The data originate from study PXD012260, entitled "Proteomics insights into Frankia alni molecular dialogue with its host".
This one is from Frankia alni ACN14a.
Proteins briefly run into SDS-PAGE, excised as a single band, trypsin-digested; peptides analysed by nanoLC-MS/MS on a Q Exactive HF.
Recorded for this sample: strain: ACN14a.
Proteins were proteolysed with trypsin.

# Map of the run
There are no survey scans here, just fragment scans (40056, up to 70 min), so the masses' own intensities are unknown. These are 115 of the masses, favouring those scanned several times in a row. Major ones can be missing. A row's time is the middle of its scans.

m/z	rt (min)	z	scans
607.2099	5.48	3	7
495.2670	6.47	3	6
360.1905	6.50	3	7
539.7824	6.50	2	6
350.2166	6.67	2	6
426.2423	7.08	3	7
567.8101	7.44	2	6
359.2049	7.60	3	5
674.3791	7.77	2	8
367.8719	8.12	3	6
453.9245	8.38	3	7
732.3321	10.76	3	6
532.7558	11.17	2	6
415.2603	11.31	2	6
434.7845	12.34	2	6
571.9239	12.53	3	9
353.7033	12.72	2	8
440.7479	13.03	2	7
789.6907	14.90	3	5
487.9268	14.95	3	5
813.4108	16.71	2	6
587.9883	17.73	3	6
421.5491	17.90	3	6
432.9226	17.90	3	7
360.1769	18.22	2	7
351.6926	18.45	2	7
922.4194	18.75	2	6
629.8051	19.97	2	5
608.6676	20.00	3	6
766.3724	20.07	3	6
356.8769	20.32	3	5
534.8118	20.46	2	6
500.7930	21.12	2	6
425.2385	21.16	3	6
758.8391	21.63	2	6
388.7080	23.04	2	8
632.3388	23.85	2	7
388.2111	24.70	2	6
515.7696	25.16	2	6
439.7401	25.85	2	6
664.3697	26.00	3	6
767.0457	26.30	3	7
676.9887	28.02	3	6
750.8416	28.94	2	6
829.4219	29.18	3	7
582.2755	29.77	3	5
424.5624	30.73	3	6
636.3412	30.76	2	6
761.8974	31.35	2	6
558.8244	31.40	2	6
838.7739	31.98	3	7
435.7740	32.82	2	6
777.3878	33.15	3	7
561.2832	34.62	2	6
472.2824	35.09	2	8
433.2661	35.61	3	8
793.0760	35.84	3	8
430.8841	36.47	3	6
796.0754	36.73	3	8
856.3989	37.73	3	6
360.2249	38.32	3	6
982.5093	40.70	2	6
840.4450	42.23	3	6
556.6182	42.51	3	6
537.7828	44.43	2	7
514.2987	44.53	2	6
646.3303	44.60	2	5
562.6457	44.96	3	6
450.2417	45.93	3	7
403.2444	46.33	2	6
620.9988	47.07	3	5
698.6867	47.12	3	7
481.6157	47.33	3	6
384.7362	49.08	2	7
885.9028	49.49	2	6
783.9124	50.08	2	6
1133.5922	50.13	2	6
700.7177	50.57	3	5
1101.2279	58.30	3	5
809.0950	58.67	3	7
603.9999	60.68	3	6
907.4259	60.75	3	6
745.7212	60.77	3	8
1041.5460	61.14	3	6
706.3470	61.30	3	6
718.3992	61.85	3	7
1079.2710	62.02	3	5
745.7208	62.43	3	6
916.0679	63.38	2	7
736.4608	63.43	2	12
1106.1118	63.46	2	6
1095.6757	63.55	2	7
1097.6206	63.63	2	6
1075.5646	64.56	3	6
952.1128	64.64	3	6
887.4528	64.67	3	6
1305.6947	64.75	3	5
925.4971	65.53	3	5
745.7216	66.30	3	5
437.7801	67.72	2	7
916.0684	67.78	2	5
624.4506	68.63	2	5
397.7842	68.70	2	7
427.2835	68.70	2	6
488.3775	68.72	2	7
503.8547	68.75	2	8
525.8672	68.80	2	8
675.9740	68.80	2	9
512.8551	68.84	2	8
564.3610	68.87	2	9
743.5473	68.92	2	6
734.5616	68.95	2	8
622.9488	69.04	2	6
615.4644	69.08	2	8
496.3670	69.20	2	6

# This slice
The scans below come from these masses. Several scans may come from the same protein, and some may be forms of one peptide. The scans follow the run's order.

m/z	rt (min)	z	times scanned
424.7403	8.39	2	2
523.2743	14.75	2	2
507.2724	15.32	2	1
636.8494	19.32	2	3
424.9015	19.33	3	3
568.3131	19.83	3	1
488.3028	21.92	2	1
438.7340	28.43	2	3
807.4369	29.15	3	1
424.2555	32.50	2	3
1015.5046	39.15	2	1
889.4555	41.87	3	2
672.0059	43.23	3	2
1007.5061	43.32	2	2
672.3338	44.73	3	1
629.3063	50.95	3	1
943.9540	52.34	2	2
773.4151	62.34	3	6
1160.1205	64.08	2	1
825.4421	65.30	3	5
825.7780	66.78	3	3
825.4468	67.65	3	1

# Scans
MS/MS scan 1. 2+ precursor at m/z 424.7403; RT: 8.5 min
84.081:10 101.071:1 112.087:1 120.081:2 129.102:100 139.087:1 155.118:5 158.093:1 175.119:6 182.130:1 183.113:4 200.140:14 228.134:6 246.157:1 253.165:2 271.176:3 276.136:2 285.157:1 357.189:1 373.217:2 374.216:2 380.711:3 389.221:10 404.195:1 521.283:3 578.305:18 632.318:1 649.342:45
Putative peptide: AKAGFQAR, almost certain, 99%
From: Dihydrolipoamide acetyltransferase component of pyruvate dehydrogenase complex (sucB, Q0RFF3)
Peaks accounted for: 649.342 y6, 578.305 y5, 200.140 b2, 84.081 immonium K-NH3, 389.221 y7++, 175.119 y1, 183.113 b2-NH3, 380.711 y7-NH3++, 521.283 y4, 271.176 b3, 253.165 b3-H2O, 374.216 y3, 276.136 int(FQ), 120.081 immonium F, 632.318 y6-NH3, 158.093 y1-NH3, 182.130 b2-H2O, 357.189 y3-NH3, 101.071 immonium Q, 404.195 int(AGFQ), 246.157 y2, 112.087 immonium R-NH3

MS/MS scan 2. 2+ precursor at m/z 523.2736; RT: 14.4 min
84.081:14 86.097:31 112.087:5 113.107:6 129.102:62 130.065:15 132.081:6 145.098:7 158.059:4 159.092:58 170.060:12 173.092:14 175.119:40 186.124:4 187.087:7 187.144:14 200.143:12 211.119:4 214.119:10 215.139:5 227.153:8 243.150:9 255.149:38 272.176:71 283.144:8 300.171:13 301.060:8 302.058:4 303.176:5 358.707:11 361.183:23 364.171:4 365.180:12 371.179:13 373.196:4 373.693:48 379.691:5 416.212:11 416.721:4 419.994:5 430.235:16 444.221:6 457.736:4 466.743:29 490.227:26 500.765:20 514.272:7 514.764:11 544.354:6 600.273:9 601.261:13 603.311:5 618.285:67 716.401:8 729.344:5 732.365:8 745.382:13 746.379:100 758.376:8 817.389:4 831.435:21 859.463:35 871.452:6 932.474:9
Putative peptide: WLKQEGER, almost certain, 99%
From: Dihydrolipoamide acetyltransferase component of pyruvate dehydrogenase complex (sucB, Q0RFF3)
Peaks accounted for: 746.379 y6, 272.176 a2, 618.285 y5, 159.092 immonium W, 373.693 y6++, 175.119 y1, 859.463 y7, 86.097 immonium L/I, 490.227 y4, 361.183 y3, 430.235 y7++, 84.081 immonium K-NH3, 601.261 y5-NH3, 300.171 b2, 365.180 y6-NH3++, 514.764 precursor-NH3++, 600.273 y5-H2O, 514.272 precursor-H2O++, 112.087 immonium R-NH3
Probably co-isolated: ITDGDKLAGR [z=2] - 215.139 b2, 303.176 y3, 544.354 y5, 716.401 y7, 831.435 y8, 871.452 b9, 932.474 y9

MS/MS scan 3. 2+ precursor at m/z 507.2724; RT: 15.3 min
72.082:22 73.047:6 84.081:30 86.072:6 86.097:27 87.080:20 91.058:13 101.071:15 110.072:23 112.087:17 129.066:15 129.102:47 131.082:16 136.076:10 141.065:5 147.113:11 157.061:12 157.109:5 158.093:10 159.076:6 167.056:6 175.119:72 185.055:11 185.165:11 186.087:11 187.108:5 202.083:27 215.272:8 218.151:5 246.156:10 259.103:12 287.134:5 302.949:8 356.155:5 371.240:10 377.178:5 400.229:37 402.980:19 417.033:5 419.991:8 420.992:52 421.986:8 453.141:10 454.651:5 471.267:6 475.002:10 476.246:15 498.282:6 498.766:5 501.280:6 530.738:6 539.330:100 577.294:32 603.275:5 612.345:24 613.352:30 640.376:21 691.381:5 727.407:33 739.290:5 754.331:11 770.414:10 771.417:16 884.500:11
Putative peptide: GAGTSTPAPVR, almost certain, 99%
From: Dihydrolipoamide acetyltransferase component of pyruvate dehydrogenase complex (sucB, Q0RFF3)
Peaks accounted for: 539.330 y5, 175.119 y1, 727.407 y7, 72.082 immonium V, 640.376 y6, 112.087 immonium R-NH3, 101.071 a2, 129.066 b2, 186.087 b3, 371.240 y3, 158.093 a3, 287.134 b4, 157.109 y1-H2O, 356.155 b5-H2O

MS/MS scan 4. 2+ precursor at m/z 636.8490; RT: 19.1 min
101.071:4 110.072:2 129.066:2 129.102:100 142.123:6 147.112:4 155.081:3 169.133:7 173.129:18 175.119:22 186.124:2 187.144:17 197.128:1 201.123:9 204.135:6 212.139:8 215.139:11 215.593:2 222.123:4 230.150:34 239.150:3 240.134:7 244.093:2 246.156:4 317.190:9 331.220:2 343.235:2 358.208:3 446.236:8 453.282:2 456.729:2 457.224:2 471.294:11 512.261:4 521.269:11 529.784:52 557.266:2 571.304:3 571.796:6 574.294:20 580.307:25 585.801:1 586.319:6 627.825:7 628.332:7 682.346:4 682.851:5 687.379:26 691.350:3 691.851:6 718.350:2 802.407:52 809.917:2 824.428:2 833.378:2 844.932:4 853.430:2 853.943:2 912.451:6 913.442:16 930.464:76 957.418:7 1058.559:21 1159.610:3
Putative peptide: ITKQDIQEAAR, almost certain, 99%
From: Dihydrolipoamide acetyltransferase component of pyruvate dehydrogenase complex (sucB, Q0RFF3)
Peaks accounted for: 930.464 y8, 802.407 y7, 529.784 y9++, 230.150 int(TK), 687.379 y6, 580.307 y10++, 175.119 y1, 1058.559 y9, 574.294 y5, 187.144 a2, 913.442 y8-NH3, 215.139 b2, 521.269 y9-NH3++, 471.294 b4, 317.190 y3, 446.236 y4, 212.139 int(TK-H2O), 628.332 precursor-NH3++, 912.451 y8-H2O, 586.319 b5, 571.796 y10-NH3++, 246.156 y2, 101.071 immonium Q, 1159.610 y10, 358.208 int(TKQ), 571.304 y10-H2O++, 343.235 b3, 453.282 b4-H2O, 456.729 y8-H2O++, 557.266 y5-NH3, 457.224 y8-NH3++, 244.093 int(QD), 197.128 b2-H2O

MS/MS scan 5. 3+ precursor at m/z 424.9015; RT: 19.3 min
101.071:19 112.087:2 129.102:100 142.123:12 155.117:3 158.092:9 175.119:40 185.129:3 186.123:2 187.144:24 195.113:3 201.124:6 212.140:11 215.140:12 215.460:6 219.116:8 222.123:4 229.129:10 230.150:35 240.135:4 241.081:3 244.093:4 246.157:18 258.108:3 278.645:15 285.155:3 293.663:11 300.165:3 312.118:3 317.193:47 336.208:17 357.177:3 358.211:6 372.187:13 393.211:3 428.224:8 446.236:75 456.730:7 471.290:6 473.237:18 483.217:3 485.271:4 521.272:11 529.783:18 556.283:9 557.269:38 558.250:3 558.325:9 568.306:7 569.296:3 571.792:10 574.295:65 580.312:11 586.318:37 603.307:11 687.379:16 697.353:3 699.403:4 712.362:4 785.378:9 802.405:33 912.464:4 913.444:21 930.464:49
The same neutral mass as scan 4, in a different charge state and at about the same time. Shared peaks include scan 4's y3, y4, y5, y6, y7, y8, y9++ and y10++.
Putative peptide: ITKQDIQEAAR, almost certain, 99%
From: Dihydrolipoamide acetyltransferase component of pyruvate dehydrogenase complex (sucB, Q0RFF3)
Peaks accounted for: 446.236 y4, 574.295 y5, 930.464 y8, 317.193 y3, 175.119 y1, 557.269 y5-NH3, 586.318 b5, 230.150 int(TK), 802.405 y7, 187.144 a2, 913.444 y8-NH3, 101.071 immonium Q, 529.783 y9++, 246.157 y2, 473.237 int(TKQD), 687.379 y6, 278.645 y5-H2O++, 372.187 int(KQD), 215.140 b2, 521.272 y9-NH3++, 580.312 y10++, 293.663 b5++, 212.140 int(TK-H2O), 229.129 y2-NH3, 571.792 y10-NH3++, 158.092 y1-NH3, 558.325 a5, 785.378 y7-NH3, 556.283 y5-H2O, 428.224 y4-H2O, 568.306 b5-H2O, 456.730 y8-H2O++, 471.290 b4, 358.211 int(TKQ), 699.403 b6, 485.271 int(KQDI), 244.093 int(QD), 357.177 int(QDI), 258.108 int(QE), 569.296 b5-NH3, 300.165 y3-NH3, 112.087 immonium R-NH3

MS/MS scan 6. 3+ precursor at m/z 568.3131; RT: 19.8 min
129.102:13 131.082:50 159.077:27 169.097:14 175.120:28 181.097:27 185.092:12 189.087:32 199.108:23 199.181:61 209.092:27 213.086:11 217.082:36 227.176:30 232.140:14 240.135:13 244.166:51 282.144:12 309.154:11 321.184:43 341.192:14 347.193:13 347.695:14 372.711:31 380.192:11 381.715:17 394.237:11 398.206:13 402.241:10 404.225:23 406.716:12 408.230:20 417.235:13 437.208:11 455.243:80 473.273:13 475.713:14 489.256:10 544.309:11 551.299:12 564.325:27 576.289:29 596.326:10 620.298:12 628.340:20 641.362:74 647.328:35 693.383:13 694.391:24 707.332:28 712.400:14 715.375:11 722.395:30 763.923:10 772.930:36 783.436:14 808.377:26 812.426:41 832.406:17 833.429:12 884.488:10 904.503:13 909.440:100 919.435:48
Putative peptide: SAPARPAAPTAAPAASAPK, almost certain, 99%
From: Dihydrolipoamide acetyltransferase component of pyruvate dehydrogenase complex (sucB, Q0RFF3)
Peaks accounted for: 641.362 y7, 244.166 y2, 131.082 a2, 321.184 y7++, 772.930 y17++, 722.395 b8, 564.325 int(PARPAA), 159.077 b2, 694.391 y8-H2O, 712.400 y8, 783.436 y9, 347.695 y8-H2O++, 240.135 int(APA), 398.206 int(PAASA), 473.273 y5, 129.102 y1-H2O, 309.154 b4-H2O, 544.309 y6, 763.923 y17-H2O++, 884.488 y10

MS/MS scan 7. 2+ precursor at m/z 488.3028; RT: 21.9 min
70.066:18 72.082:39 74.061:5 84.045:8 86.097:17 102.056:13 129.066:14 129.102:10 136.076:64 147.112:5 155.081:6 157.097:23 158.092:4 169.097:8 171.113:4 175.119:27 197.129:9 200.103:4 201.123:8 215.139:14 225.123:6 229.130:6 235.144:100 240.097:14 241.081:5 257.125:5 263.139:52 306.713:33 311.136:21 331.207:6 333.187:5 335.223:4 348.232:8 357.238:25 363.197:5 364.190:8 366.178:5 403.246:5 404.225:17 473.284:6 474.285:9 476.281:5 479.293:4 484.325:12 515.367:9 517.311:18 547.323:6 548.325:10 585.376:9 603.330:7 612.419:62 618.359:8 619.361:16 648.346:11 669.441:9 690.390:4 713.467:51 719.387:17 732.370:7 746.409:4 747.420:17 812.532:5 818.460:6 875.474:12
Putative peptide: YVTPLVRK, almost certain, 99%
From: Dihydrolipoamide acetyltransferase component of pyruvate dehydrogenase complex (sucB, Q0RFF3)
Peaks accounted for: 235.144 a2, 136.076 immonium Y, 612.419 y5, 263.139 b2, 713.467 y6, 72.082 immonium V, 306.713 y5++, 357.238 y6++, 70.066 immonium P, 86.097 immonium L/I, 129.102 y1-H2O, 515.367 y4, 348.232 y6-H2O++, 364.190 b3, 201.123 int(VT), 74.061 immonium T, 812.532 y7, 147.112 y1, 479.293 precursor-H2O++
Probably co-isolated: VGAGAAALSTR [z=2] - 157.097 b2, 175.119 y1, 363.197 y3, 476.281 y4, 547.323 y5, 618.359 y6

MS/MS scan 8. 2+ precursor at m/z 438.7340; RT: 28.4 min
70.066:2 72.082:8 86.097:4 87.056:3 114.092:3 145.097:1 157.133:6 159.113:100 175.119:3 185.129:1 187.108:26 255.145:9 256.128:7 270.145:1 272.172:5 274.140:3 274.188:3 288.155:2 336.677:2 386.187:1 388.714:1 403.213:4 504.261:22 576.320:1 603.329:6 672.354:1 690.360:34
Putative peptide: SVSVTMPR, almost certain, 99%
From: Dihydrolipoamide acetyltransferase component of pyruvate dehydrogenase complex (sucB, Q0RFF3)
Peaks accounted for: 159.113 a2, 690.360 y6, 187.108 b2, 504.261 y4, 255.145 y2-NH3, 72.082 immonium V, 256.128 b3-H2O, 603.329 y5, 272.172 y2, 403.213 y3, 175.119 y1, 274.140 b3, 336.677 y6-H2O++, 288.155 int(SVT), 70.066 immonium P, 270.145 int(SVT-H2O), 386.187 y3-NH3, 672.354 y6-H2O

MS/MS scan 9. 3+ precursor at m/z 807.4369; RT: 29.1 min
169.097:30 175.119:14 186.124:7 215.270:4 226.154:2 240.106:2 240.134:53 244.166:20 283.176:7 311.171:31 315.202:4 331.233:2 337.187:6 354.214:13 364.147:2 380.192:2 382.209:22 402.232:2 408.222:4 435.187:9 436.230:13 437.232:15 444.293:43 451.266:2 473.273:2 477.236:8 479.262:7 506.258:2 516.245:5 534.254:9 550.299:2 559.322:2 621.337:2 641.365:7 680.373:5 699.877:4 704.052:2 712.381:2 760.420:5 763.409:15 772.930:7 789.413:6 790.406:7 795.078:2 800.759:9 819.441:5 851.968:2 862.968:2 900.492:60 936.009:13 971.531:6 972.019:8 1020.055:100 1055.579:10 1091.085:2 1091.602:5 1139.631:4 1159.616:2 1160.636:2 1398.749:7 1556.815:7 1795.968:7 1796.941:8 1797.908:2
Relative to scan 6, the neutral mass is about 717.37 Da heavier. Recurring here: scan 6's y2, y5, y7 and y17++.
Putative peptide: AAPAAPAAPSAPARPAAPTAAPAASAPK, almost certain, 99%
From: Dihydrolipoamide acetyltransferase component of pyruvate dehydrogenase complex (sucB, Q0RFF3)
Peaks accounted for: 1020.055 y23++, 900.492 y20++, 240.134 b3, 311.171 b4, 169.097 int(AP), 382.209 b5, 244.166 y2, 354.214 a5, 936.009 y21++, 1055.579 y24++, 479.262 b6, 641.365 y7, 772.930 y17++, 283.176 a4, 971.531 y22++, 337.187 int(PAAP), 680.373 y15-NH3++, 819.441 b19++, 408.222 int(PAAPA), 315.202 y3, 1139.631 y26++, 621.337 b8, 451.266 a6, 851.968 y19++, 1091.085 y25++, 402.232 y4, 473.273 y5, 550.299 b7, 226.154 y2-H2O

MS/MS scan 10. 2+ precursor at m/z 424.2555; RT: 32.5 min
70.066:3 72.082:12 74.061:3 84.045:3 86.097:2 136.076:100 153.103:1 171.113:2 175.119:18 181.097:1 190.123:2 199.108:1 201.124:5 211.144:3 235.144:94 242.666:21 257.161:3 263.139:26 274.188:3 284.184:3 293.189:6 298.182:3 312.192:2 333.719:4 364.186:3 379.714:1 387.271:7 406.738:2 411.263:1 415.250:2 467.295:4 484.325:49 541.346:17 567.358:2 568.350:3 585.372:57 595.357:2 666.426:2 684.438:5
Relative to scan 7, this peptide measures about 128.09 Da lighter. Recurring here: scan 7's b2 and b3. Moved by the same mass, divided by the ion's charge: that scan's y4 to 387.271 (y3 here), y5 to 484.325 (y4 here), y5++ to 242.666 (y4++ here), y6 to 585.372 (y5 here), y6++ to 293.189 (y5++ here).
Putative peptide: YVTPLVR, almost certain, 99%
From: Dihydrolipoamide acetyltransferase component of pyruvate dehydrogenase complex (sucB, Q0RFF3)
Peaks accounted for: 136.076 immonium Y, 235.144 a2, 585.372 y5, 484.325 y4, 263.139 b2, 242.666 y4++, 175.119 y1, 72.082 immonium V, 387.271 y3, 293.189 y5++, 684.438 y6, 201.124 int(VT), 467.295 y4-NH3, 333.719 y6-H2O++, 70.066 immonium P, 568.350 y5-NH3, 274.188 y2, 284.184 y5-H2O++, 74.061 immonium T, 211.144 int(PL), 364.186 b3, 257.161 y2-NH3, 312.192 int(TPL), 666.426 y6-H2O, 415.250 precursor-H2O++, 86.097 immonium L/I, 171.113 int(TP-CO), 567.358 y5-H2O, 181.097 int(TP-H2O), 199.108 int(TP), 411.263 int(VTPL)

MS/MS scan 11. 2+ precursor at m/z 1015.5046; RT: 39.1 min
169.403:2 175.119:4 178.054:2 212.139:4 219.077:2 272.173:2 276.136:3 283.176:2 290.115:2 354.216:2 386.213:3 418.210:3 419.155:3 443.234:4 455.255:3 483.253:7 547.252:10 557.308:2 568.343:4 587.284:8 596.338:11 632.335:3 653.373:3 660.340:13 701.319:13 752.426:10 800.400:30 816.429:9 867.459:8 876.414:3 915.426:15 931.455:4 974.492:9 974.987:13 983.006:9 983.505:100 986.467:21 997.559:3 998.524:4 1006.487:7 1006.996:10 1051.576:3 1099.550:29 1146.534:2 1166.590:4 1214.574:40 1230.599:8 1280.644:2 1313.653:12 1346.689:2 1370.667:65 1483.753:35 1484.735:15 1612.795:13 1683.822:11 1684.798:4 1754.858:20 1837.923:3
Putative peptide: KM[+15.9949]AAELGVDLADVNGSGPGGR, almost certain, 99%
From: Dihydrolipoamide acetyltransferase component of pyruvate dehydrogenase complex (sucB, Q0RFF3)
Peaks accounted for: 983.505 precursor-CH4SO++, 1370.667 y15, 1214.574 y13, 1483.753 y16, 800.400 y9, 1099.550 y12, 986.467 y11, 1754.858 y19, 915.426 y10, 1612.795 y17, 701.319 y8, 660.340 b6, 1313.653 y14, 596.338 b6-CH4SO, 1683.822 y18, 1006.996 precursor-NH3++, 752.426 b8-CH4SO, 547.252 b5, 816.429 b8, 587.284 y7, 867.459 b9-CH4SO, 1230.599 b12, 1006.487 precursor-H2O++, 483.253 b5-CH4SO, 443.234 y5, 175.119 y1, 212.139 b2-CH4SO, 931.455 b9, 276.136 b2, 386.213 y4, 418.210 b4, 1051.576 b11-CH4SO, 219.077 int(M[+15.9949]A), 354.216 b4-CH4SO, 290.115 int(M[+15.9949]AA), 283.176 b3-CH4SO

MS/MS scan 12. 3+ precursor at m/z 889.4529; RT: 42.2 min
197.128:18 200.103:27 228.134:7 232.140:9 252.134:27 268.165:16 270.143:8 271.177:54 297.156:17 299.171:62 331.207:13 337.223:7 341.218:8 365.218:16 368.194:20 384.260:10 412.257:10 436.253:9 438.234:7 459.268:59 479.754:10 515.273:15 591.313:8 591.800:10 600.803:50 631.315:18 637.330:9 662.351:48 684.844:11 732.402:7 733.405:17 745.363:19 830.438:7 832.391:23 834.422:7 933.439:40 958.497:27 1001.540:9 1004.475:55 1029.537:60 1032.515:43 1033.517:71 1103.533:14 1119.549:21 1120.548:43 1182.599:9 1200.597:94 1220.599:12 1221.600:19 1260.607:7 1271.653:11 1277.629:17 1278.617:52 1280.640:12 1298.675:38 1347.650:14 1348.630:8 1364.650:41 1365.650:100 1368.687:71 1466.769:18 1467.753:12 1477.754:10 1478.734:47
Putative peptide: APEPAPVPAQAPTAPAPVATSNGDGGIGR, almost certain, 99%
From: Dihydrolipoamide acetyltransferase component of pyruvate dehydrogenase complex (sucB, Q0RFF3)
Peaks accounted for: 1200.597 y13, 1368.687 y15, 1029.537 b11, 459.268 y5, 1004.475 y11, 600.803 y13++, 662.351 b7, 933.439 y10, 1298.675 b14, 958.497 b10, 832.391 y9, 368.194 int(PAQA), 745.363 y8, 197.128 int(PV), 1466.769 b16, 631.315 y7, 297.156 int(PAQ), 365.218 int(PAPV), 268.165 int(APV), 1103.533 y12, 684.844 y15++, 591.800 y13-H2O++, 1182.599 y13-H2O, 1001.540 a11, 232.140 y2, 436.253 int(PAPVA), 591.313 int(PEPAPV), 270.143 a3, 830.438 b9, 228.134 int(GGI), 438.234 int(PTAPA)
Probably co-isolated: AAGVISGTSPSDSAMIGVR [z=2] - 200.103 b3, 299.171 b4, 331.207 y3, 412.257 b5, 733.405 y7, 1032.515 y10, 1119.549 y11, 1220.599 y12, 1364.650 y14

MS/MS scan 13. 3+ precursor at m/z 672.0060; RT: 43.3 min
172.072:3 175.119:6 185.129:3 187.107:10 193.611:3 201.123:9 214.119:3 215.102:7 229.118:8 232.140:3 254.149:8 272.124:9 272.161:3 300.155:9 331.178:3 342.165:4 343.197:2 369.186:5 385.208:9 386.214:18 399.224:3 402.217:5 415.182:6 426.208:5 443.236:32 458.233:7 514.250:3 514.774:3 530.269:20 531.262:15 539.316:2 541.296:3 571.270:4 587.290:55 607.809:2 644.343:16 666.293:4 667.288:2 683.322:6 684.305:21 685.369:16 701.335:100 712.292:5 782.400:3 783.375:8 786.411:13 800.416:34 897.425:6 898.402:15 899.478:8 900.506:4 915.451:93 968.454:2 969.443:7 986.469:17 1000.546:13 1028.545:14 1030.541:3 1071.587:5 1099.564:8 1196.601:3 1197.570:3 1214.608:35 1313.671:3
Against scan 11, the neutral mass is about 16.00 Da lighter. Shared peaks include that scan's y1, y4, y5, y7, y8 and y11. Moved by the same mass: that scan's b4 to 402.217, b5 to 531.262, b6 to 644.343, b9 to 915.451, b12 to 1214.608.
Putative peptide: KMAAELGVDLADVNGSGPGGR, almost certain, 99%
From: Dihydrolipoamide acetyltransferase component of pyruvate dehydrogenase complex (sucB, Q0RFF3)
Peaks accounted for: 701.335 y8, 915.451 b9, 587.290 y7, 1214.608 b12, 443.236 y5, 684.305 y8-NH3, 530.269 y6, 386.214 y4, 986.469 y11, 644.343 b6, 531.262 b5, 898.402 y10-NH3, 1028.545 b10, 1000.546 a10, 187.107 int(VD-CO), 201.123 int(DL-CO), 385.208 int(AAEL), 300.155 int(ELG), 272.124 int(AAE), 783.375 y9-NH3, 229.118 int(DL), 969.443 y11-NH3, 458.233 b9++, 215.102 int(VD), 415.182 int(DLAD), 175.119 y1, 683.322 y8-H2O, 897.425 y10-H2O, 369.186 y4-NH3, 402.217 b4, 426.208 y5-NH3, 342.165 y8-H2O++, 331.178 b3, 172.072 int(NG), 232.140 y2, 214.119 int(VN), 514.774 b10++, 782.400 y9-H2O, 541.296 b11-H2O++, 193.611 y4++, 185.129 int(LA), 1196.601 b12-H2O, 1313.671 b13, 399.224 int(ELGV), 1197.570 b12-NH3, 607.809 b12++, 968.454 y11-H2O

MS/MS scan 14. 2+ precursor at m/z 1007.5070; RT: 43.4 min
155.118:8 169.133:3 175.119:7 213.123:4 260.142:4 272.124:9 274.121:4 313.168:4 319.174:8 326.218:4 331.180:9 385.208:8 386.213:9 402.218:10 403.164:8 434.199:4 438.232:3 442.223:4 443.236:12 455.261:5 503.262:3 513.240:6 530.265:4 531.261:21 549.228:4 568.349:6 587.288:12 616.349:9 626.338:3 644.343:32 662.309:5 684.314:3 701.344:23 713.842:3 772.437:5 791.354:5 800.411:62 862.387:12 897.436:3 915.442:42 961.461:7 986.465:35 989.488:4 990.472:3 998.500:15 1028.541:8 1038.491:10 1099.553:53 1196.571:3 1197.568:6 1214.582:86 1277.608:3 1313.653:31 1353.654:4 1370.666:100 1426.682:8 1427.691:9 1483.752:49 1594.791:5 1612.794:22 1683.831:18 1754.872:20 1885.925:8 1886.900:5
The same neutral mass as scan 13, in a different charge state and at about the same time. Shared peaks include that scan's b10, y1, y4, y5, y6, y7, y8 and y11.
Putative peptide: KMAAELGVDLADVNGSGPGGR, almost certain, 99%
From: Dihydrolipoamide acetyltransferase component of pyruvate dehydrogenase complex (sucB, Q0RFF3)
Peaks accounted for: 1370.666 y15, 1214.582 y13, 800.411 y9, 1099.553 y12, 1483.752 y16, 915.442 y10, 986.465 y11, 644.343 b6, 701.344 y8, 1612.794 y17, 531.261 b5, 1754.872 y19, 1683.831 y18, 998.500 precursor-H2O++, 587.288 y7, 443.236 y5, 402.218 b4, 331.180 b3, 616.349 a6, 272.124 int(AAE), 386.213 y4, 1028.541 b10, 1885.925 y20, 385.208 int(AAEL), 403.164 int(MAAE), 175.119 y1, 1197.568 b12-NH3, 1594.791 y17-H2O, 313.168 b3-H2O, 1353.654 y15-NH3, 260.142 b2, 530.265 y6, 274.121 int(MAA), 626.338 b6-H2O, 1196.571 y13-H2O, 684.314 y8-NH3, 503.262 a5, 897.436 b9-H2O

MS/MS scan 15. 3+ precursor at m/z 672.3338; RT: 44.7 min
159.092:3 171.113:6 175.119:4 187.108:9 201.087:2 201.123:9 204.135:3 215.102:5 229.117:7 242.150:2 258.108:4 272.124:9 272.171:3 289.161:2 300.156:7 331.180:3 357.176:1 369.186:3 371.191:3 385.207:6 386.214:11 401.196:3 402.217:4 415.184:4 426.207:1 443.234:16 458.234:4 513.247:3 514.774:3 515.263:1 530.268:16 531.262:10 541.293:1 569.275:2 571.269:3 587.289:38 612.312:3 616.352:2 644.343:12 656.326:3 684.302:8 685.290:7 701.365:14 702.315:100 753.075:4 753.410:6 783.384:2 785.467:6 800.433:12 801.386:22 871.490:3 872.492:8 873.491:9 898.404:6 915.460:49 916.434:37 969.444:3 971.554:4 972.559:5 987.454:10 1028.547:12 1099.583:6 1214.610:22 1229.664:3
Compared with scan 14, this peptide measures about 0.98 Da heavier. Shared peaks include scan 14's b5, b6, b10, y1, y4, y5, y6 and y7. Moved by the same mass: scan 14's y8 to 702.315, y9 to 801.386, y11 to 987.454.
Putative peptide: KMAAELGVDLADVN[+0.9840]GSGPGGR, highly likely, 90%
From: Dihydrolipoamide acetyltransferase component of pyruvate dehydrogenase complex (sucB, Q0RFF3)
Peaks accounted for: 702.315 y8, 915.460 b9, 587.289 y7, 1214.610 b12, 801.386 y9, 443.234 y5, 530.268 y6, 701.365 b7, 644.343 b6, 1028.547 b10, 800.433 b8, 386.214 y4, 531.262 b5, 987.454 y11, 187.108 int(VD-CO), 201.123 int(DL-CO), 272.124 int(AAE), 684.302 y8-H2O, 685.290 y8-NH3, 300.156 int(ELG), 229.117 int(DL), 385.207 int(AAEL), 171.113 int(LG), 898.404 y10-H2O, 1099.583 b11, 215.102 int(VD), 415.184 int(DLAD), 458.234 b9++, 175.119 y1, 402.217 b4, 401.196 y9++, 371.191 int(AELG), 369.186 y4-NH3, 514.774 b10++, 513.247 b5-H2O, 969.444 y11-H2O, 331.180 b3, 201.087 int(AE), 289.161 y3, 569.275 y7-H2O, 616.352 a6, 426.207 y5-NH3, 541.293 b11-H2O++

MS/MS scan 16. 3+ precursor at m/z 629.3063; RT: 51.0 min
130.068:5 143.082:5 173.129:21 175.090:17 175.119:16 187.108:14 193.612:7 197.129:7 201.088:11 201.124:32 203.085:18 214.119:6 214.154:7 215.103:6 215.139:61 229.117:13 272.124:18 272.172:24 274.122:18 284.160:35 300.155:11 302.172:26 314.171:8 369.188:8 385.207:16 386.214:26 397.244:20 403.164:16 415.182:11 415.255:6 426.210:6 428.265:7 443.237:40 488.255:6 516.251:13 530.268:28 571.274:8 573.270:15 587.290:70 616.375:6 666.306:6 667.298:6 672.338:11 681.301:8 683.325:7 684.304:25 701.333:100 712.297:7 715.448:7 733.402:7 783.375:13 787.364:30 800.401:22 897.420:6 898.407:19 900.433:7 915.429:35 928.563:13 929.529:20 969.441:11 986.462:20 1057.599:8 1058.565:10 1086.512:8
Relative to scan 13, the neutral mass is about 128.10 Da lighter. Recurring here: scan 13's y1, y4, y4++, y5, y6, y7, y8 and y11. Shifted by that mass: that scan's b3 to 203.085 (b2 here), b4 to 274.122 (b3 here), b5 to 403.164 (b4 here), b6 to 516.251 (b5 here), b9 to 787.364 (b8 here).
Putative peptide: MAAELGVDLADVNGSGPGGR, almost certain, 99%
From: Dihydrolipoamide acetyltransferase component of pyruvate dehydrogenase complex (sucB, Q0RFF3)
Peaks accounted for: 701.333 y8, 587.290 y7, 443.237 y5, 915.429 y10, 201.124 int(DL-CO), 787.364 b8, 530.268 y6, 386.214 y4, 684.304 y8-NH3, 800.401 y9, 986.462 y11, 898.407 y10-NH3, 272.124 int(AAE), 203.085 b2, 274.122 b3, 175.090 a2, 175.119 y1, 385.207 int(AAEL), 403.164 b4, 573.270 b6, 187.108 int(VD-CO), 516.251 b5, 229.117 int(DL), 783.375 y9-NH3, 672.338 b7, 300.155 int(ELG), 969.441 y11-NH3, 415.182 int(DLAD), 201.088 int(AE), 369.188 y4-NH3, 1086.512 b11, 314.171 int(AEL), 683.325 y8-H2O, 193.612 y4++, 488.255 a5, 897.420 y10-H2O, 214.119 int(VN), 426.210 y5-NH3, 215.103 int(VD), 143.082 int(AA)

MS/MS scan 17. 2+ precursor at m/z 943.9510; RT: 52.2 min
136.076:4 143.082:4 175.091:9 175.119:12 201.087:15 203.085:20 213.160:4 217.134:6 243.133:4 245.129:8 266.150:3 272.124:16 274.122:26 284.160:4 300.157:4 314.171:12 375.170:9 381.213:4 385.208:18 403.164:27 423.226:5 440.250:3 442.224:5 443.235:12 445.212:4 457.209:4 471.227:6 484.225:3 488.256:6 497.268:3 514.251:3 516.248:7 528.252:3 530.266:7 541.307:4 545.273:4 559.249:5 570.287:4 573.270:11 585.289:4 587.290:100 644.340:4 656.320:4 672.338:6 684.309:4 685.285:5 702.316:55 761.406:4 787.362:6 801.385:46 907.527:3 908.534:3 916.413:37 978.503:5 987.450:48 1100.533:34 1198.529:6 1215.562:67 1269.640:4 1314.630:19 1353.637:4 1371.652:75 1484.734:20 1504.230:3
Against scan 16, the neutral mass is about 0.99 Da heavier. Recurring here: that scan's b5, b6, b7, b8, y1, y5, y6 and y7. Moved by the same mass: that scan's y8 to 702.316, y9 to 801.385, y10 to 916.413, y11 to 987.450.
Putative peptide: MAAELGVDLADVN[+0.9840]GSGPGGR, almost certain, 99%
From: Dihydrolipoamide acetyltransferase component of pyruvate dehydrogenase complex (sucB, Q0RFF3)
Peaks accounted for: 587.290 y7, 1371.652 y15, 1215.562 y13, 702.316 y8, 987.450 y11, 801.385 y9, 916.413 y10, 1100.533 y12, 403.164 b4, 274.122 b3, 203.085 b2, 1484.734 y16, 1314.630 y14, 385.208 int(AAEL), 272.124 int(AAE), 201.087 int(AE), 314.171 int(AEL), 443.235 y5, 175.119 y1, 573.270 b6, 375.170 a4, 175.091 a2, 516.248 b5, 530.266 y6, 787.362 b8, 488.256 a5, 1198.529 y13-NH3, 672.338 b7, 685.285 y8-NH3, 143.082 int(AA), 644.340 a7, 1353.637 y15-H2O, 684.309 y8-H2O, 545.273 a6, 300.157 int(ELG), 243.133 int(EL)

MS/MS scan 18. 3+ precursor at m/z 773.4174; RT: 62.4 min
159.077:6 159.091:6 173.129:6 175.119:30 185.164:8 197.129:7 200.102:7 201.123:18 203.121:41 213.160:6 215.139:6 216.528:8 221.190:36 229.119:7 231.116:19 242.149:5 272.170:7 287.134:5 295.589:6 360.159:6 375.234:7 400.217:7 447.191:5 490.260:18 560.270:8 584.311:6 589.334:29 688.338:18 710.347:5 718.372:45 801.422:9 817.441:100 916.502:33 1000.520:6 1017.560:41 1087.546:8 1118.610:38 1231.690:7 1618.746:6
Putative peptide: MVESLQISAQLTTVVEVDVTR, almost certain, 99%
From: Dihydrolipoamide acetyltransferase component of pyruvate dehydrogenase complex (sucB, Q0RFF3)
Peaks accounted for: 817.441 y7, 718.372 y6, 1017.560 y9, 203.121 a2, 1118.610 y10, 916.502 y8, 175.119 y1, 589.334 y5, 231.116 b2, 201.123 int(SL), 688.338 b6, 490.260 y4, 801.422 b7, 1087.546 b10, 560.270 b5, 229.119 int(VE), 400.217 y7-H2O++, 375.234 y3, 200.102 int(AQ), 1231.690 y11, 197.129 int(LT-H2O), 215.139 int(LT), 360.159 b3, 173.129 int(SL-CO), 159.077 int(SA), 1000.520 y9-NH3, 242.149 int(LQ), 287.134 int(SAQ), 447.191 b4

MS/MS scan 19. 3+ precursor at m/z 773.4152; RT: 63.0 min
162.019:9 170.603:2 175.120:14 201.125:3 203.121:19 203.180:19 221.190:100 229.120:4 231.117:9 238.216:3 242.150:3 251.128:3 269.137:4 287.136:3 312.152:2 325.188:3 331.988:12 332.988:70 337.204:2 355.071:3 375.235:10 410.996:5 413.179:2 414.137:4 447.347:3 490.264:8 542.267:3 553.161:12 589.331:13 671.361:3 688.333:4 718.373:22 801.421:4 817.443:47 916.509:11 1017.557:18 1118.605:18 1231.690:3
Same precursor as scan 18. The peaks in common include that scan's y4, y5, y6, y7, y8, y9, y10 and y11.
Putative peptide: MVESLQISAQLTTVVEVDVTR, almost certain, 99%
From: Dihydrolipoamide acetyltransferase component of pyruvate dehydrogenase complex (sucB, Q0RFF3)
Peaks accounted for: 817.443 y7, 718.373 y6, 203.121 a2, 1017.557 y9, 1118.605 y10, 175.120 y1, 589.331 y5, 916.509 y8, 375.235 y3, 231.117 b2, 490.264 y4, 801.421 b7, 688.333 b6, 229.120 int(VE), 1231.690 y11, 242.150 int(LQ), 542.267 b5-H2O, 201.125 int(SL), 287.136 int(SAQ)

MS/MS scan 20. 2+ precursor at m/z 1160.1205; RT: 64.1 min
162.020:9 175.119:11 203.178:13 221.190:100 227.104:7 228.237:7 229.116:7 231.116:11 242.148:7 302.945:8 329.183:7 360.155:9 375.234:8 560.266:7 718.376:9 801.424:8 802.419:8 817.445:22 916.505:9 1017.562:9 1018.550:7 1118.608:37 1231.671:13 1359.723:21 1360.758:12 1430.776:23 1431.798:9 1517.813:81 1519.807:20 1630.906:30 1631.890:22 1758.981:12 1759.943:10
Putative peptide: MVESLQISAQLTTVVEVDVTR picked at isotope +1, almost certain, 99%
From: Dihydrolipoamide acetyltransferase component of pyruvate dehydrogenase complex (sucB, Q0RFF3)
Peaks accounted for: 1517.813 y14, 1118.608 y10, 1630.906 y15, 1430.776 y13, 817.445 y7, 1359.723 y12, 1231.671 y11, 1758.981 y16, 175.119 y1, 231.116 b2, 1017.562 y9, 360.155 b3, 718.376 y6, 916.505 y8, 801.424 b7, 375.234 y3, 329.183 int(SLQ), 242.148 int(LQ), 560.266 b5, 229.116 int(VE)

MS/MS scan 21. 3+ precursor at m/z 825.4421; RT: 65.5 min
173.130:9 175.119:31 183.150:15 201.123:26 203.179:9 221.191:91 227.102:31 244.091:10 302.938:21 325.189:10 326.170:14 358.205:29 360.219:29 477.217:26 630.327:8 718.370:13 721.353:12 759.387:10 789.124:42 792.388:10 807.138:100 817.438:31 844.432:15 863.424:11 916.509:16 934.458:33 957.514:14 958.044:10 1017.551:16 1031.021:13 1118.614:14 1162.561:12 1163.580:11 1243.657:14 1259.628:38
Compared with scan 18, this peptide measures about 156.07 Da heavier. Recurring here: scan 18's y1, y6, y7, y8, y9 and y10. Moved by the same mass: that scan's b7 to 957.514 (b8 here).
Putative peptide: RMVESLQISAQLTTVVEVDVTR, highly likely, 90%
From: Dihydrolipoamide acetyltransferase component of pyruvate dehydrogenase complex (sucB, Q0RFF3)
Peaks accounted for: 175.119 y1, 817.438 y7, 358.205 y3-NH3, 1017.551 y9, 916.509 y8, 844.432 b7, 1118.614 y10, 957.514 b8, 1243.657 b11, 718.370 y6

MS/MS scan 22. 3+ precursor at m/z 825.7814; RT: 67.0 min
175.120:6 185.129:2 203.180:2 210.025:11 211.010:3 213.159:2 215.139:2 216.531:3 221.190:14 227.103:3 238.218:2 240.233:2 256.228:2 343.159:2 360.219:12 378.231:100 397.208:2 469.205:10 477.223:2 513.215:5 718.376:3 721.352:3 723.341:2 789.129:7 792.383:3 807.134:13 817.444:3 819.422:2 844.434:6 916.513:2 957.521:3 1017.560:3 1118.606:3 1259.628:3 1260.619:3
Putative peptide: RMVESLQISAQLTTVVEVDVTR picked at isotope +1, highly likely, 90%
From: Dihydrolipoamide acetyltransferase component of pyruvate dehydrogenase complex (sucB, Q0RFF3)
Peaks accounted for: 844.434 b7, 175.120 y1, 1118.606 y10, 817.444 y7, 718.376 y6, 1017.560 y9, 957.521 b8, 916.513 y8

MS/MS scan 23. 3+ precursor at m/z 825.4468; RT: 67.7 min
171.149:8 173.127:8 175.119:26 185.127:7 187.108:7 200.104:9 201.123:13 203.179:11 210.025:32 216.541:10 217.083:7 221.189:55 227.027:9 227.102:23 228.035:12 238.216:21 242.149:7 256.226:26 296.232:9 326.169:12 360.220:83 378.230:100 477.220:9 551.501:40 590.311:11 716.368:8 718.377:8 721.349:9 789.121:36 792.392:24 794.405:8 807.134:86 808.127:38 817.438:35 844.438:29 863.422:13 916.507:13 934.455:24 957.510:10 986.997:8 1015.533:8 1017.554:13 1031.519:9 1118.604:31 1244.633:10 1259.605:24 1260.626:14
Same precursor as scan 21, but 2 min later. The peaks in common include scan 21's b7, b8, y1, y6, y7, y8, y9 and y10.
Putative peptide: RMVESLQISAQLTTVVEVDVTR, highly likely, 90%
From: Dihydrolipoamide acetyltransferase component of pyruvate dehydrogenase complex (sucB, Q0RFF3)
Peaks accounted for: 817.438 y7, 1118.604 y10, 844.438 b7, 175.119 y1, 1017.554 y9, 916.507 y8, 957.510 b8, 718.377 y6, 716.368 b6

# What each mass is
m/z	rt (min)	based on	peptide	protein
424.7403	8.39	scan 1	AKAGFQAR	sucB
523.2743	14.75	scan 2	WLKQEGER	sucB
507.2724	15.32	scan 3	GAGTSTPAPVR	sucB
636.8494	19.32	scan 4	ITKQDIQEAAR	sucB
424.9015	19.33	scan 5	ITKQDIQEAAR	sucB
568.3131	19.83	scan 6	SAPARPAAPTAAPAASAPK	sucB
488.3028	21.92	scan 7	YVTPLVRK	sucB
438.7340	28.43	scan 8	SVSVTMPR	sucB
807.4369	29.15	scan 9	AAPAAPAAPSAPARPAAPTAAPAASAPK	sucB
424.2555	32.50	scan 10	YVTPLVR	sucB
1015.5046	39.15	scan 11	KM[+15.9949]AAELGVDLADVNGSGPGGR	sucB
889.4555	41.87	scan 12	APEPAPVPAQAPTAPAPVATSNGDGGIGR	sucB
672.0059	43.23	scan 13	KMAAELGVDLADVNGSGPGGR	sucB
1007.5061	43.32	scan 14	KMAAELGVDLADVNGSGPGGR	sucB
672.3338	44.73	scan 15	KMAAELGVDLADVN[+0.9840]GSGPGGR	sucB
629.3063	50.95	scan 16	MAAELGVDLADVNGSGPGGR	sucB
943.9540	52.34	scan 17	MAAELGVDLADVN[+0.9840]GSGPGGR	sucB
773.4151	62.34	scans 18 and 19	MVESLQISAQLTTVVEVDVTR	sucB
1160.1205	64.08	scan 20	MVESLQISAQLTTVVEVDVTR picked at isotope +1	sucB
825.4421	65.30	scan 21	RMVESLQISAQLTTVVEVDVTR	sucB
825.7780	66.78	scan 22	RMVESLQISAQLTTVVEVDVTR picked at isotope +1	sucB
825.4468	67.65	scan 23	RMVESLQISAQLTTVVEVDVTR	sucB

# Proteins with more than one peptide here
- Scans 1, 2, 3, 4, 5, 6, 7, 8, 9, 10, 11, 12, 13, 14, 15, 16, 17, 18, 19, 20, 21, 22 and 23: 14 peptides of Dihydrolipoamide acetyltransferase component of pyruvate dehydrogenase complex (sucB, Q0RFF3). These scans cover residues 16-23, 36-43, 144-211, 223-250, 253-263, 279-300 and 308-315 of its 501 residues.